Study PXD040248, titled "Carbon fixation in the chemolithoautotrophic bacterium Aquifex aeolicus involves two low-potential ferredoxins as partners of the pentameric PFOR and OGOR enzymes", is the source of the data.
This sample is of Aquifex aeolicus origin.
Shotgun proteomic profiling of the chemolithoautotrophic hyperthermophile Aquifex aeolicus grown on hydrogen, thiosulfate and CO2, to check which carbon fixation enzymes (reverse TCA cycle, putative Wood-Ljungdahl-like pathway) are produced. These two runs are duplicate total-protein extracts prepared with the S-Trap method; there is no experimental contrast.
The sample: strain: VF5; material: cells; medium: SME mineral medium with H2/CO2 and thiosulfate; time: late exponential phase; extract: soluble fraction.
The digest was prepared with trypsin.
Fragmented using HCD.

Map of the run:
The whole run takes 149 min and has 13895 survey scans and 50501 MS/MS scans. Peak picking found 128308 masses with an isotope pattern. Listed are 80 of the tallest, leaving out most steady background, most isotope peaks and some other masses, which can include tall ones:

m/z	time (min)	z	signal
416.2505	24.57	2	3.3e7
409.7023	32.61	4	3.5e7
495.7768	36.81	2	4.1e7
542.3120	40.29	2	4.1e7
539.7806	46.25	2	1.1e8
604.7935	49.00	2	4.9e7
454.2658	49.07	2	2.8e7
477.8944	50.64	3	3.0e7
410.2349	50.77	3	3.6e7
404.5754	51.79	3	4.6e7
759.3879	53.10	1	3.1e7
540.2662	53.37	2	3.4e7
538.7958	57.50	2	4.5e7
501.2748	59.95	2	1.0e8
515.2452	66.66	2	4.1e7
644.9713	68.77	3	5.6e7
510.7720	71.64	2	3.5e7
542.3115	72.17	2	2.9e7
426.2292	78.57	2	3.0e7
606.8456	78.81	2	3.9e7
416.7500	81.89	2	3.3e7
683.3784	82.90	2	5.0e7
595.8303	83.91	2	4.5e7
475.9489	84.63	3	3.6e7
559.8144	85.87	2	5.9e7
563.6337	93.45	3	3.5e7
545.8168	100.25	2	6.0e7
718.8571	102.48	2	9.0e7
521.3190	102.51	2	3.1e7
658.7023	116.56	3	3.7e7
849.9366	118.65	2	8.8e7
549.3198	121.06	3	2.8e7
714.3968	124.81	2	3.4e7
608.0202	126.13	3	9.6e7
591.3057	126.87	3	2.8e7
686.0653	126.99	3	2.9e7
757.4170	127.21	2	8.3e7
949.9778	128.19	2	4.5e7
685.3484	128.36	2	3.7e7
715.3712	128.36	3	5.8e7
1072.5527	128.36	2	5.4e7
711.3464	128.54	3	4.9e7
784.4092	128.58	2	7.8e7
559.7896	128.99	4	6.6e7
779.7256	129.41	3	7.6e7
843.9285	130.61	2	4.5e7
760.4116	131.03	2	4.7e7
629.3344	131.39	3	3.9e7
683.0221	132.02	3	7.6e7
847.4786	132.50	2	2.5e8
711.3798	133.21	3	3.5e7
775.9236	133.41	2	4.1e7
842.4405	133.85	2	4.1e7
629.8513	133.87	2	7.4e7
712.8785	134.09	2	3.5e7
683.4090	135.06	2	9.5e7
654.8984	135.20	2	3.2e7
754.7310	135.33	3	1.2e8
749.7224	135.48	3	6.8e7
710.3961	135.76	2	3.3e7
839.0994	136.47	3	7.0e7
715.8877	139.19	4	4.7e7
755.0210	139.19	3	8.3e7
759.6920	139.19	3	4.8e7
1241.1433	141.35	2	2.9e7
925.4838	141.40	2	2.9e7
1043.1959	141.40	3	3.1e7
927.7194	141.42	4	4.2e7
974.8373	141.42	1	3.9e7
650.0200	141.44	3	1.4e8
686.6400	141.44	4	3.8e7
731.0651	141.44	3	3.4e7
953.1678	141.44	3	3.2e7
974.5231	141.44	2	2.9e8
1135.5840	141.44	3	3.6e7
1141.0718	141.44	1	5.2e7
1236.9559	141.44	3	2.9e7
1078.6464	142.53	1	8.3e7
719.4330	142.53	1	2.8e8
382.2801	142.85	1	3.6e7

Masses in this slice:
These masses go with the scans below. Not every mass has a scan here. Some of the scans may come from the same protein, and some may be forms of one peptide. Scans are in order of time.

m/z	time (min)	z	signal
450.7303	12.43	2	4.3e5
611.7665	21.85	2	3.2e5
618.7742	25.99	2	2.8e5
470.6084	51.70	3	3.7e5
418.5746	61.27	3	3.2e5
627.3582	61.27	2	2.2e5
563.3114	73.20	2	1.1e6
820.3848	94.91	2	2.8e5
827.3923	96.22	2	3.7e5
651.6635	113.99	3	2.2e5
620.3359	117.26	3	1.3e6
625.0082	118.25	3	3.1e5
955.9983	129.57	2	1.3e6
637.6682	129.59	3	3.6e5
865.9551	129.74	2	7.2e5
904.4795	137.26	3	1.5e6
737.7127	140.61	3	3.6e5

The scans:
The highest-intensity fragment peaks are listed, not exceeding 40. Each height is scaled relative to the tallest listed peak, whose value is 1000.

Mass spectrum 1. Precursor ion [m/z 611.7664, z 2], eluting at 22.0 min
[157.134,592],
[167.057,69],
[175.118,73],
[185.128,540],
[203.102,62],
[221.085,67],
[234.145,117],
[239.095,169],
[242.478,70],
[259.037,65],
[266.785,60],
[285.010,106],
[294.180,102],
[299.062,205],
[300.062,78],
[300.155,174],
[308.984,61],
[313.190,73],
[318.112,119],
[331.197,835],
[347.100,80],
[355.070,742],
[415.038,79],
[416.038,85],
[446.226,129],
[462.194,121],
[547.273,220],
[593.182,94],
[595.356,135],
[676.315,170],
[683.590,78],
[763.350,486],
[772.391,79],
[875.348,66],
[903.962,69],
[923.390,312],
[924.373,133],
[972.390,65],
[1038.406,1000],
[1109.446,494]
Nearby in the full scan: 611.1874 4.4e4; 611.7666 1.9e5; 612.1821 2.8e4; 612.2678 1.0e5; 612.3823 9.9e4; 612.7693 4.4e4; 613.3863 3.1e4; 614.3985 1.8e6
Best hit: LADC(+57.02)SETDPSK
Confidence: very strong, 99%
Protein: Type 2 topoisomerase subunit B (gyrB, O67137)
Explained peaks: y2+ at 234.15; y3+ at 331.20; y4+ at 446.23; y5+ at 547.27; y6+ at 676.32; y7+ at 763.35; y8++ at 462.19; y9+ at 1038.41; y10+ at 1109.45; b2+ at 185.13; b3+ at 300.16; y3-H2O+ at 313.19; a2+ at 157.13; ADC(+57.02) internal at 347.10

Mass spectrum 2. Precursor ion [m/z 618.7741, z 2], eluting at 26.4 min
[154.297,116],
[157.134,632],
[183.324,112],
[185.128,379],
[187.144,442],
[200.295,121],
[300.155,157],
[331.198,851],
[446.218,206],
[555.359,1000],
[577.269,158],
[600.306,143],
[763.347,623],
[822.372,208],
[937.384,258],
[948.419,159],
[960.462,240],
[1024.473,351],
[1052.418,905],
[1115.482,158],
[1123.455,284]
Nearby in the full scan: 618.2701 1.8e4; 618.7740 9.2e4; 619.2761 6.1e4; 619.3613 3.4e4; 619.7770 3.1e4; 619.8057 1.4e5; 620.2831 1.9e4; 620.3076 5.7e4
Compared with scan 1, the neutral mass is about 14.02 Da heavier. Recurring here: scan 1's b2+, b3+, y3+, y4+ and y7+. Moved by the same mass: that scan's y9+ to 1052.42, y10+ to 1123.46.
Best hit: LADC(+71.04)SETDPSK
Confidence: strong, 90%
Protein: Type 2 topoisomerase subunit B (gyrB, O67137)
Explained peaks: y3+ at 331.20; y4+ at 446.22; y7+ at 763.35; y8+ at 937.38; y9+ at 1052.42; y10+ at 1123.46; b2+ at 185.13; b3+ at 300.16; a2+ at 157.13

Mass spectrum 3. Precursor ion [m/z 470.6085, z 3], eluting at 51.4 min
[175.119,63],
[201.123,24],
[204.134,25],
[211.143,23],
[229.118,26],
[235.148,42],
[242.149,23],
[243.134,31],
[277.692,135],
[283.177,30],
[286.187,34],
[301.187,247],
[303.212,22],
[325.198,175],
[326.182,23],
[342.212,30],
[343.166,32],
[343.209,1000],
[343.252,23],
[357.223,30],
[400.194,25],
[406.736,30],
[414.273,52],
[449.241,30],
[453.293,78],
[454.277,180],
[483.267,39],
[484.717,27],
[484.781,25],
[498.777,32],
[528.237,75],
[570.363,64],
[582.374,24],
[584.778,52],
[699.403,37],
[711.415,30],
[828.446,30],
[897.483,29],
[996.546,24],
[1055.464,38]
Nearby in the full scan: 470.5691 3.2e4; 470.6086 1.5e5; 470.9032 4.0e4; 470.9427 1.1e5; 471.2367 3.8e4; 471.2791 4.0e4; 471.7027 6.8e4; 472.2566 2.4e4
Best hit: RKSPLEEGVLPGK
Confidence: very strong, 99%
Protein: Type 2 topoisomerase subunit B (gyrB, O67137)
Explained peaks: y2+ at 204.13; y3+ at 301.19; y4+ at 414.27; y6+ at 570.36; y7+ at 699.40; y8+ at 828.45; b4++ at 235.15; b5+ at 582.37; b6+ at 711.42; b8+ at 897.48; b8++ at 449.24; b9+ at 996.55; b9++ at 498.78; b5-NH3++ at 283.18

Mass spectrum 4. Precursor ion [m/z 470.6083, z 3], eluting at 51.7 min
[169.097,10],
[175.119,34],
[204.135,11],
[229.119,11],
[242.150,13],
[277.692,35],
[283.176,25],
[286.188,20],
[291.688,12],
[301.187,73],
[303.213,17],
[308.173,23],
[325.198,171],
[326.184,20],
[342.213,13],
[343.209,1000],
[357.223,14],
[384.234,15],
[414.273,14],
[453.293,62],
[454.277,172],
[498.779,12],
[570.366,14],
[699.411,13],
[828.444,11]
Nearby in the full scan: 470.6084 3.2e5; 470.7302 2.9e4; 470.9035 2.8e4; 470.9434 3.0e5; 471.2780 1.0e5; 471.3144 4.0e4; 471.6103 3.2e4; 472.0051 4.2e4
The same precursor as scan 3 and at about the same time. Shared peaks include scan 3's b9++, y2+, y3+, y4+, y6+, y7+ and y8+.
Best hit: RKSPLEEGVLPGK
Confidence: strong, 90%
Protein: Type 2 topoisomerase subunit B (gyrB, O67137)
Explained peaks: y2+ at 204.14; y3+ at 301.19; y4+ at 414.27; y6+ at 570.37; y7+ at 699.41; y8+ at 828.44; b5++ at 291.69; b9++ at 498.78; b5-NH3++ at 283.18

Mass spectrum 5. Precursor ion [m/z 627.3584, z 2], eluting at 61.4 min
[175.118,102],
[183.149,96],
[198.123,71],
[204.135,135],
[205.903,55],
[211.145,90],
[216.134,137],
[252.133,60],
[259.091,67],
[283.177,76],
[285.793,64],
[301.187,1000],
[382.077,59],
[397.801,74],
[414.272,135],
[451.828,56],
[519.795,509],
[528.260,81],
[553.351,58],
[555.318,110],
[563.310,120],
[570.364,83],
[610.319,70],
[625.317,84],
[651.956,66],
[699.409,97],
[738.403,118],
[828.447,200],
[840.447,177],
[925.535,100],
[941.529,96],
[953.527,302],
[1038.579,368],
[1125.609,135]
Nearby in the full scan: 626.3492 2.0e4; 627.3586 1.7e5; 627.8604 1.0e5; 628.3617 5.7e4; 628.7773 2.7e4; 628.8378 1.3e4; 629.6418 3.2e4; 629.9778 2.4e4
Compared with scan 4, the neutral mass is about 156.10 Da lighter. The peaks in common include scan 4's y2+, y3+, y4+, y6+, y7+ and y8+.
Best hit: KSPLEEGVLPGK
Confidence: very strong, 99%
Protein: Type 2 topoisomerase subunit B (gyrB, O67137)
Explained peaks: y2+ at 204.14; y3+ at 301.19; y4+ at 414.27; y6+ at 570.36; y7+ at 699.41; y8+ at 828.45; y9+ at 941.53; y10+ at 1038.58; y10++ at 519.80; y11+ at 1125.61; y11++ at 563.31; b2+ at 216.13; b5+ at 555.32; b8+ at 840.45; b9+ at 953.53; y3-H2O+ at 283.18; b2-H2O+ at 198.12; a9+ at 925.54; PL-CO internal at 183.15; PL internal at 211.15; EE internal at 259.09; PLEEGV internal at 625.32

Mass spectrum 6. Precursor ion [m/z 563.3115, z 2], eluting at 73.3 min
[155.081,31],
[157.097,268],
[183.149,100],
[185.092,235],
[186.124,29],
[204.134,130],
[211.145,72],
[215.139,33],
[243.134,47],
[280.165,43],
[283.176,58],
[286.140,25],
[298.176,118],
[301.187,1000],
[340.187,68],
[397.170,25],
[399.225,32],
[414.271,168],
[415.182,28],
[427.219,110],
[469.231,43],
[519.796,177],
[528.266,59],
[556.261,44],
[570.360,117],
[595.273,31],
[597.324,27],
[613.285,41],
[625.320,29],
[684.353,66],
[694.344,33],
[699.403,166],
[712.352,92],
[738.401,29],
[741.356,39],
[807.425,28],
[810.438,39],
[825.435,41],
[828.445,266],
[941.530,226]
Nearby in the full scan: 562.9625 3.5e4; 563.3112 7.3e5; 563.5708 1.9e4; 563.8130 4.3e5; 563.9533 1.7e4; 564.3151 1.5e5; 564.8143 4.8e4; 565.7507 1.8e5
Relative to scan 5, this peptide measures about 128.09 Da lighter. Recurring here: that scan's y2+, y3+, y4+, y6+, y7+, y8+, y9+ and y10++. Shifted by that mass: that scan's b5+ to 427.22 (b4+ here), b8+ to 712.35 (b7+ here), b9+ to 825.44 (b8+ here).
Best hit: SPLEEGVLPGK
Confidence: very strong, 99%
Protein: Type 2 topoisomerase subunit B (gyrB, O67137)
Explained peaks: y2+ at 204.13; y3+ at 301.19; y4+ at 414.27; y6+ at 570.36; y7+ at 699.40; y8+ at 828.45; y9+ at 941.53; y10++ at 519.80; b2+ at 185.09; b3+ at 298.18; b4+ at 427.22; b5+ at 556.26; b6+ at 613.29; b7+ at 712.35; b8+ at 825.44; y2-H2O+ at 186.12; y3-H2O+ at 283.18; y8-H2O+ at 810.44; b3-H2O+ at 280.17; b6-H2O+ at 595.27; b7-H2O+ at 694.34; b8-H2O+ at 807.43; a2+ at 157.10; a4+ at 399.23; a5+ at 528.27; a7+ at 684.35; PG internal at 155.08; PL-CO internal at 183.15; PL internal at 211.15; LE-CO internal at 215.14; LE internal at 243.13; EGV internal at 286.14; PLE internal at 340.19; EEGV internal at 415.18; PLEE internal at 469.23; PLEEGV internal at 625.32

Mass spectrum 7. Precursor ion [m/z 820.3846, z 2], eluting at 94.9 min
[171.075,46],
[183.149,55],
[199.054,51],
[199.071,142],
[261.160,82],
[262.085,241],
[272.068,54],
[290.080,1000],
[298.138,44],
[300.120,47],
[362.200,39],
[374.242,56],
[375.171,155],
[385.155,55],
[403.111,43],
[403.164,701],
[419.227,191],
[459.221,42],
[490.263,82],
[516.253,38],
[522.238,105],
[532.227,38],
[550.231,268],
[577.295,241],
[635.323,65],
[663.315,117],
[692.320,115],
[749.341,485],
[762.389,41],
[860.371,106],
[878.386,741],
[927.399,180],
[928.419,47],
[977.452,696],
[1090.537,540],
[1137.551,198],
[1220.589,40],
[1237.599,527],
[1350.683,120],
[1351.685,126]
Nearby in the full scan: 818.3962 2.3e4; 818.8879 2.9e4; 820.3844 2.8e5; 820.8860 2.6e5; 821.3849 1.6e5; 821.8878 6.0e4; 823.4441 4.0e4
Best hit: C(+57.02)EIFLVEGDSAGGSAK
Confidence: strong, 90%
Not ruled out: C(+57.02)ELFLVEGDSAGGSAK [very weak, 10%]
I/L variants: identical fragment masses.
Protein: Type 2 topoisomerase subunit B (gyrB, O67137)
Explained peaks (top candidate): y4+ at 362.20; y5+ at 419.23; y6+ at 490.26; y7+ at 577.30; y8+ at 692.32; y9+ at 749.34; y9++ at 375.17; y10+ at 878.39; y11+ at 977.45; y12+ at 1090.54; y13+ at 1237.60; y14+ at 1350.68; b2+ at 290.08; b3+ at 403.16; b4+ at 550.23; b5+ at 663.32; b6+ at 762.39; y10-H2O+ at 860.37; y13-NH3+ at 1220.59; b2-H2O+ at 272.07; b3-H2O+ at 385.16; b4-H2O+ at 532.23; a2+ at 262.09; a4+ at 522.24; a5+ at 635.32; IF internal at 261.16; IFL internal at 374.24; y14+ isotope at 1351.69

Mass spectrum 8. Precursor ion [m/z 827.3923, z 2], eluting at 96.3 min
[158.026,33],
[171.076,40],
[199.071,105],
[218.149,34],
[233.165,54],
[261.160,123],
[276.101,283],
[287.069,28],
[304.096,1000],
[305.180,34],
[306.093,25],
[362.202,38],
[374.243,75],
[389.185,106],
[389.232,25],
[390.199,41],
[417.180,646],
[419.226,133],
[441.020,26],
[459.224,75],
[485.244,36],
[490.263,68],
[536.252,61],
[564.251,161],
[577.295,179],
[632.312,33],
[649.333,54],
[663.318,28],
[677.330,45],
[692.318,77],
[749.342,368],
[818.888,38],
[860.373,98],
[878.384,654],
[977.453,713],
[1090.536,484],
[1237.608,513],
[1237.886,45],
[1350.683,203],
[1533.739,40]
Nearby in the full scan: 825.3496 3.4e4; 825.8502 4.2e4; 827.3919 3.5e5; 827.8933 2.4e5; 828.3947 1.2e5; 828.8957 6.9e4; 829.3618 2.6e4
Against scan 7, this peptide measures about 14.02 Da heavier. The peaks in common include scan 7's y7+, y8+, y9+, y10+, y11+, y12+, y13+ and y14+. Shifted by that mass: that scan's b2+ to 304.10, b3+ to 417.18, b4+ to 564.25, b5+ to 677.33.
Best hit: C(+57.02)E(+14.02)IFLVEGDSAGGSAK
Confidence: moderate, 70%
Not ruled out: C(+57.02)E(+14.02)LFLVEGDSAGGSAK [very weak, 20%]
I/L variants: identical fragment masses.
Protein: Type 2 topoisomerase subunit B (gyrB, O67137)
Explained peaks (top candidate): y2+ at 218.15; y3+ at 305.18; y4+ at 362.20; y5+ at 419.23; y6+ at 490.26; y7+ at 577.30; y8+ at 692.32; y9+ at 749.34; y10+ at 878.38; y11+ at 977.45; y12+ at 1090.54; y13+ at 1237.61; y14+ at 1350.68; b2+ at 304.10; b3+ at 417.18; b4+ at 564.25; b5+ at 677.33; y10-H2O+ at 860.37; a2+ at 276.10; a3+ at 389.19; a4+ at 536.25; a5+ at 649.33; precursor-NH3++ at 818.89; IF-CO internal at 233.17; IF internal at 261.16; IFL internal at 374.24

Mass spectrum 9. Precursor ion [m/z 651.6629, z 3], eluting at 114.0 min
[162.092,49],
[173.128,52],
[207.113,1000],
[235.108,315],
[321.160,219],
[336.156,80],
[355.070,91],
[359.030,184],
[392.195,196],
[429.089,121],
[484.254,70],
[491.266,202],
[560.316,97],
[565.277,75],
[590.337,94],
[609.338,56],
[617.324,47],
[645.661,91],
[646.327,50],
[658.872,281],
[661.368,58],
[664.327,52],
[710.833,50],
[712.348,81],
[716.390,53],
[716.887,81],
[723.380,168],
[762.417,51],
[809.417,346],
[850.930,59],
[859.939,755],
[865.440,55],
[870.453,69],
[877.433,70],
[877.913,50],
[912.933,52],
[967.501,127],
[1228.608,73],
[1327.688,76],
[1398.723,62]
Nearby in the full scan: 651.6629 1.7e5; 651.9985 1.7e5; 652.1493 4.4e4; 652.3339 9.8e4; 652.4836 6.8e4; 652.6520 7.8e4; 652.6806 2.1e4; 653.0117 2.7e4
Best hit: SFTGEDVREGLTAVVAC(+71.04)K
Confidence: moderate, 75%
Protein: Type 2 topoisomerase subunit B (gyrB, O67137), if the peptide is right
Explained peaks: y2+ at 321.16; y3+ at 392.20; y4+ at 491.27; y5+ at 590.34; y6+ at 661.37; y7+ at 762.42; y11++ at 609.34; y12++ at 658.87; y13++ at 716.39; y15++ at 809.42; y16++ at 859.94; b2+ at 235.11; b3+ at 336.16; y16-H2O++ at 850.93; a2+ at 207.11; precursor-H2O+++ at 645.66; y13++ isotope at 716.89

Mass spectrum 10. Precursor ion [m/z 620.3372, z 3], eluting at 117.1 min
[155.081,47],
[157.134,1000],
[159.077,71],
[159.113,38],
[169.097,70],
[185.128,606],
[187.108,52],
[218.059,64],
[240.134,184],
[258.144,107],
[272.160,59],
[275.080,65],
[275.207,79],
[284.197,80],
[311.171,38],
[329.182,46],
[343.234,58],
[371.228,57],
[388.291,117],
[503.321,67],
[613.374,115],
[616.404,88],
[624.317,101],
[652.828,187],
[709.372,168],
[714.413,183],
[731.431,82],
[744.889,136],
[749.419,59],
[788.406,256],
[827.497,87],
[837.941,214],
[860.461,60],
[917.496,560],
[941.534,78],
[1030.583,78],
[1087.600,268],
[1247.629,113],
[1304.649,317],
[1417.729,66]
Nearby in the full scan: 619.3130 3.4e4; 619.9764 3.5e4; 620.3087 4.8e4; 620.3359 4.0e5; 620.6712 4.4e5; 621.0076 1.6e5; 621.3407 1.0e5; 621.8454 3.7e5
Best hit: AIVSALGC(+57.02)GIGEDLDLKK
Confidence: very strong, 99%
Protein: Type 2 topoisomerase subunit B (gyrB, O67137)
Explained peaks: y2+ at 275.21; y3+ at 388.29; y4+ at 503.32; y5+ at 616.40; y6+ at 731.43; y8+ at 917.50; y9+ at 1030.58; y10+ at 1087.60; y11+ at 1247.63; y11++ at 624.32; y12+ at 1304.65; y12++ at 652.83; y13+ at 1417.73; y13++ at 709.37; y14++ at 744.89; y15++ at 788.41; y16++ at 837.94; b2+ at 185.13; b3+ at 284.20; b4+ at 371.23; a2+ at 157.13; a4+ at 343.23; SA internal at 159.08; VS-CO internal at 159.11; VS-H2O internal at 169.10; VS internal at 187.11; GC(+57.02) internal at 218.06; VSA-H2O internal at 240.13; VSA internal at 258.14; SAL internal at 272.16; GC(+57.02)G internal at 275.08; SALG internal at 329.18

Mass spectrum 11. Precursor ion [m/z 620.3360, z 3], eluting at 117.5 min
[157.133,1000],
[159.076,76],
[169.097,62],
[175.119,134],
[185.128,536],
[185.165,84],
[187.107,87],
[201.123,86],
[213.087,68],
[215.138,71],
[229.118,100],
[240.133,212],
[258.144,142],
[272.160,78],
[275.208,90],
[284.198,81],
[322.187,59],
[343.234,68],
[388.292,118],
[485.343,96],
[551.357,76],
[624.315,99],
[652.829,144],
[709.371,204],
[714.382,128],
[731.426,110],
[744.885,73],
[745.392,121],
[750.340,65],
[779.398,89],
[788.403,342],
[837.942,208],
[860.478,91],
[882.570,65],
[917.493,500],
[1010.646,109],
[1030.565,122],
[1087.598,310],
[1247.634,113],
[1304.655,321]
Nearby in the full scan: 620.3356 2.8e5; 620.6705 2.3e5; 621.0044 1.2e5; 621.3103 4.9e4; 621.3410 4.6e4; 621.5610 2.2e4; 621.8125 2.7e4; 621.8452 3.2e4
The same precursor as scan 10 and at about the same time. Shared peaks include that scan's y11+, y11++, y12+, y12++, y13++, y14++, y15++ and y16++.
Best hit: AIVSALGC(+57.02)GIGEDLDLKK
Confidence: very strong, 99%
Protein: Type 2 topoisomerase subunit B (gyrB, O67137)
Explained peaks: y2+ at 275.21; y3+ at 388.29; y6+ at 731.43; y7+ at 860.48; y8+ at 917.49; y9+ at 1030.57; y10+ at 1087.60; y11+ at 1247.63; y11++ at 624.32; y12+ at 1304.66; y12++ at 652.83; y13++ at 709.37; y14++ at 744.89; y15++ at 788.40; y16++ at 837.94; b2+ at 185.13; b3+ at 284.20; y15-H2O++ at 779.40; a2+ at 157.13; SA internal at 159.08; VS-H2O internal at 169.10; VS internal at 187.11; DL-CO internal at 201.12; DL internal at 229.12; VSA-H2O internal at 240.13; VSA internal at 258.14; SAL internal at 272.16; y14++ isotope at 745.39

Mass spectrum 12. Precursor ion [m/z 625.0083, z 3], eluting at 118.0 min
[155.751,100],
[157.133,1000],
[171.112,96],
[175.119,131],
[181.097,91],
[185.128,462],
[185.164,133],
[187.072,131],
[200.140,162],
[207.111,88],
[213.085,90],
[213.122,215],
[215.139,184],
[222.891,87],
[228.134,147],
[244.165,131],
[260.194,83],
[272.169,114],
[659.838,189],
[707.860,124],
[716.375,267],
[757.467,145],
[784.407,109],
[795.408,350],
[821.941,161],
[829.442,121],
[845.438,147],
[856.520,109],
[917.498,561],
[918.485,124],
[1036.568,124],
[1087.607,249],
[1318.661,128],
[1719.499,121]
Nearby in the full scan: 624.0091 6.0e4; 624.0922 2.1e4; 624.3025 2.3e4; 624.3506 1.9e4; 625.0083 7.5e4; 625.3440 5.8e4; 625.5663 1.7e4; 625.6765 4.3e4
Best hit: AIVSALGC(+71.04)GIGEDLDLKK
Confidence: weak, 40%
Protein: Type 2 topoisomerase subunit B (gyrB, O67137), if the peptide is right
Explained peaks: y8+ at 917.50; y10+ at 1087.61; y12+ at 1318.66; y12++ at 659.84; y13++ at 716.38; y15++ at 795.41; b2+ at 185.13; y13-NH3++ at 707.86; a2+ at 157.13; LG internal at 171.11; GE internal at 187.07; GIG internal at 228.13

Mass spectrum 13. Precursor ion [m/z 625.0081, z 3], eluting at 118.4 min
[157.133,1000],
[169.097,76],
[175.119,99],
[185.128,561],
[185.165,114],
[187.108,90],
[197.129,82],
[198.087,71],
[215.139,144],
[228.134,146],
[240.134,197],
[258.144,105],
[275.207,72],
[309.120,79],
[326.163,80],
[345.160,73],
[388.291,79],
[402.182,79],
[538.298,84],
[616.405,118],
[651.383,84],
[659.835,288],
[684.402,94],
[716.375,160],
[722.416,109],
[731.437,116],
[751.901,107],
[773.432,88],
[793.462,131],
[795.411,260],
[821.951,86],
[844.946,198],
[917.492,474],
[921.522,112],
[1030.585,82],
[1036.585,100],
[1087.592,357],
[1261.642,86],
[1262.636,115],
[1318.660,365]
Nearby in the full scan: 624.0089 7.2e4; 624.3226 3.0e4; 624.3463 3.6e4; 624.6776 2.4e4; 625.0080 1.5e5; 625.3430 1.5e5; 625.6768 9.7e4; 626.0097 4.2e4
Compared with scan 10, this peptide measures about 14.01 Da heavier. Recurring here: scan 10's b2+, y2+, y3+, y5+, y6+, y8+, y9+ and y10+. Shifted by that mass, divided by the ion's charge: that scan's y11+ to 1261.64, y12+ to 1318.66, y12++ to 659.84, y13++ to 716.38, y14++ to 751.90.
Best hit: AIVSALGC(+71.04)GIGEDLDLKK
Confidence: strong, 90%
Protein: Type 2 topoisomerase subunit B (gyrB, O67137)
Explained peaks: y2+ at 275.21; y3+ at 388.29; y5+ at 616.41; y6+ at 731.44; y8+ at 917.49; y9+ at 1030.59; y10+ at 1087.59; y11+ at 1261.64; y12+ at 1318.66; y12++ at 659.84; y13++ at 716.38; y14++ at 751.90; y15++ at 795.41; y16++ at 844.95; b2+ at 185.13; a2+ at 157.13; VS-H2O internal at 169.10; VS internal at 187.11; GIG internal at 228.13; VSA-H2O internal at 240.13; VSA internal at 258.14; LGC(+71.04) internal at 345.16; LGC(+71.04)G internal at 402.18; y11+ isotope at 1262.64

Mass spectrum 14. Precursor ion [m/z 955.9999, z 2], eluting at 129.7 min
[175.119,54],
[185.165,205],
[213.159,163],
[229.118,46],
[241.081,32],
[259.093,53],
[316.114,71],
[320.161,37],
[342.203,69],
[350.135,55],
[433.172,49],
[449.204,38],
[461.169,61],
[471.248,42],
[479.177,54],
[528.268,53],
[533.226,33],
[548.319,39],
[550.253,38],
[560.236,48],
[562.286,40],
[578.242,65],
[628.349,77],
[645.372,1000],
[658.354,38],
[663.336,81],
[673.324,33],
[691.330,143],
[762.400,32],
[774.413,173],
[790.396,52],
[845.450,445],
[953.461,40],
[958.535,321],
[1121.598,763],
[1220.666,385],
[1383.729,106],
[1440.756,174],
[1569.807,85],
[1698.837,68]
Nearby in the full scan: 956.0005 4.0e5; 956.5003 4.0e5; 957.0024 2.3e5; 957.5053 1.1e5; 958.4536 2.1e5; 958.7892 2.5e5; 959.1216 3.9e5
Best hit: LVEEGYVYIAEPPLYR
Confidence: very strong, 99%
Protein: Type 2 topoisomerase subunit B (gyrB, O67137)
Explained peaks: y1+ at 175.12; y4+ at 548.32; y5+ at 645.37; y6+ at 774.41; y7+ at 845.45; y8+ at 958.54; y9+ at 1121.60; y10+ at 1220.67; y11+ at 1383.73; y12+ at 1440.76; y13+ at 1569.81; y14+ at 1698.84; b2+ at 213.16; b3+ at 342.20; b4+ at 471.25; b5+ at 528.27; b6+ at 691.33; b7+ at 790.40; b8+ at 953.46; y5-NH3+ at 628.35; b6-H2O+ at 673.32; a2+ at 185.17; a6+ at 663.34; a7+ at 762.40; VE internal at 229.12; EE-H2O internal at 241.08; EE internal at 259.09; EEG internal at 316.11; GYV internal at 320.16; EGY internal at 350.14; EGYV internal at 449.20; EEGY internal at 479.18

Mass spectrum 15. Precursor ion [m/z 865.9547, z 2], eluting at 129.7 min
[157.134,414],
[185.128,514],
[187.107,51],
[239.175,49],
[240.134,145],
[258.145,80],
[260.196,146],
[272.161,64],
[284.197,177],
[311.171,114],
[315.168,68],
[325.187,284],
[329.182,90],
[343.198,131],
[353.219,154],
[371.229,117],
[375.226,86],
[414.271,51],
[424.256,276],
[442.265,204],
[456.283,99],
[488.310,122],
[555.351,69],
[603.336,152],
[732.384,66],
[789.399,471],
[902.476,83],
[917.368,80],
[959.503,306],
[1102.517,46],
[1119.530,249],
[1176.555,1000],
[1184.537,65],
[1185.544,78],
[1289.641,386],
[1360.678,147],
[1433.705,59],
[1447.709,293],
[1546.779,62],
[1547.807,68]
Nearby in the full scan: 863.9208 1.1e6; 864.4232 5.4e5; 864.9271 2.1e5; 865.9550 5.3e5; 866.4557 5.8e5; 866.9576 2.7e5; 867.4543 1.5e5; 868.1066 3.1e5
Relative to scan 11, this peptide measures about 128.09 Da lighter. The peaks in common include scan 11's b2+ and b3+. Moved by the same mass: that scan's y3+ to 260.20 (y2+ here), y6+ to 603.34 (y5+ here), y7+ to 732.38 (y6+ here), y8+ to 789.40 (y7+ here), y9+ to 902.48 (y8+ here).
Best hit: AIVSALGC(+57.02)GIGEDLDLK
Confidence: very strong, 99%
Protein: Type 2 topoisomerase subunit B (gyrB, O67137)
Explained peaks: y2+ at 260.20; y3+ at 375.23; y4+ at 488.31; y5+ at 603.34; y6+ at 732.38; y7+ at 789.40; y8+ at 902.48; y9+ at 959.50; y10+ at 1119.53; y11+ at 1176.56; y12+ at 1289.64; y13+ at 1360.68; y14+ at 1447.71; y15+ at 1546.78; b2+ at 185.13; b3+ at 284.20; b4+ at 371.23; b5+ at 442.27; b6+ at 555.35; y10-NH3+ at 1102.52; b4-H2O+ at 353.22; b5-H2O+ at 424.26; a2+ at 157.13; a5+ at 414.27; VS internal at 187.11; VSA-H2O internal at 240.13; VSA internal at 258.15; SAL internal at 272.16; SALG internal at 329.18

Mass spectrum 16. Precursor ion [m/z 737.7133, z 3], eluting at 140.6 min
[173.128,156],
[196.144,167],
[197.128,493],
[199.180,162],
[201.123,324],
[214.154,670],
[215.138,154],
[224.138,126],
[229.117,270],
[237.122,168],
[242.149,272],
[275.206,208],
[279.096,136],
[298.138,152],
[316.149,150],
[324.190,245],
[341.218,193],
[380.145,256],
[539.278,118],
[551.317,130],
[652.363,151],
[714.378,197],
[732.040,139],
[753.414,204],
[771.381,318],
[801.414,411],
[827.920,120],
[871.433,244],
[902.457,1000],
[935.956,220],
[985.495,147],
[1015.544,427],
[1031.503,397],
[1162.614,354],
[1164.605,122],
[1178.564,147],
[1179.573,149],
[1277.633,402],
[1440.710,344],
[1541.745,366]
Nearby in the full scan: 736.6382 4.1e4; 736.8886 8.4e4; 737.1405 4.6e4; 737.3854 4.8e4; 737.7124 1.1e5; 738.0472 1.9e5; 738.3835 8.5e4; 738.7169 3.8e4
Best hit: QIVESITYDFLTSYFEKK
Confidence: very strong, 99%
Protein: Type 2 topoisomerase subunit B (gyrB, O67137)
Explained peaks: y2+ at 275.21; y4+ at 551.32; y5+ at 714.38; y6+ at 801.41; y7+ at 902.46; y8+ at 1015.54; y9+ at 1162.61; y10+ at 1277.63; y11+ at 1440.71; y12+ at 1541.75; y12++ at 771.38; y13++ at 827.92; y14++ at 871.43; y15++ at 935.96; y16++ at 985.50; b2+ at 242.15; b3+ at 341.22; b2-H2O+ at 224.14; b3-NH3+ at 324.19; b5-H2O+ at 539.28; b6-H2O+ at 652.36; b7-H2O+ at 753.41; b9-H2O+ at 1031.50; b10-H2O+ at 1178.56; a2+ at 214.15; precursor-NH3+++ at 732.04; SI-CO internal at 173.13; IT-H2O internal at 197.13; SI internal at 201.12; IT internal at 215.14; VE internal at 229.12; YD internal at 279.10; VES-H2O internal at 298.14; VES internal at 316.15; TYD internal at 380.15; b10-H2O+ isotope at 1179.57

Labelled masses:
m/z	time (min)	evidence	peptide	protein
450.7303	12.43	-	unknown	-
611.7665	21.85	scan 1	LADC(+57.02)SETDPSK	gyrB
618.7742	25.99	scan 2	LADC(+71.04)SETDPSK	gyrB
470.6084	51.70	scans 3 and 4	RKSPLEEGVLPGK	gyrB
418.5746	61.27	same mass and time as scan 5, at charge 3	KSPLEEGVLPGK	gyrB
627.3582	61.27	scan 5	KSPLEEGVLPGK	gyrB
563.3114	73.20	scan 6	SPLEEGVLPGK	gyrB
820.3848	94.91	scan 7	C(+57.02)EIFLVEGDSAGGSAK	gyrB
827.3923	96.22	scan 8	C(+57.02)E(+14.02)IFLVEGDSAGGSAK (I or L uncertain)	gyrB
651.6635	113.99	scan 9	SFTGEDVREGLTAVVAC(+71.04)K (uncertain)	gyrB, if the peptide is right
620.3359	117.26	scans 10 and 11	AIVSALGC(+57.02)GIGEDLDLKK	gyrB
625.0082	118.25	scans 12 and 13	AIVSALGC(+71.04)GIGEDLDLKK	gyrB
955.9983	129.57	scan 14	LVEEGYVYIAEPPLYR	gyrB
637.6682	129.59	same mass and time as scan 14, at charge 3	LVEEGYVYIAEPPLYR	gyrB
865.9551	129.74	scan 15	AIVSALGC(+57.02)GIGEDLDLK	gyrB
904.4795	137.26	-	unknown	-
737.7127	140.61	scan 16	QIVESITYDFLTSYFEKK	gyrB

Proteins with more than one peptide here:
- Scans 1, 2, 3, 4, 5, 6, 7, 8, 10, 11, 13, 14, 15 and 16: 9 peptides of Type 2 topoisomerase subunit B (gyrB, O67137). These scans cover residues 352-369, 399-438, 474-491 and 525-540 of its 792 residues. Scans 9 and 12 may belong here too.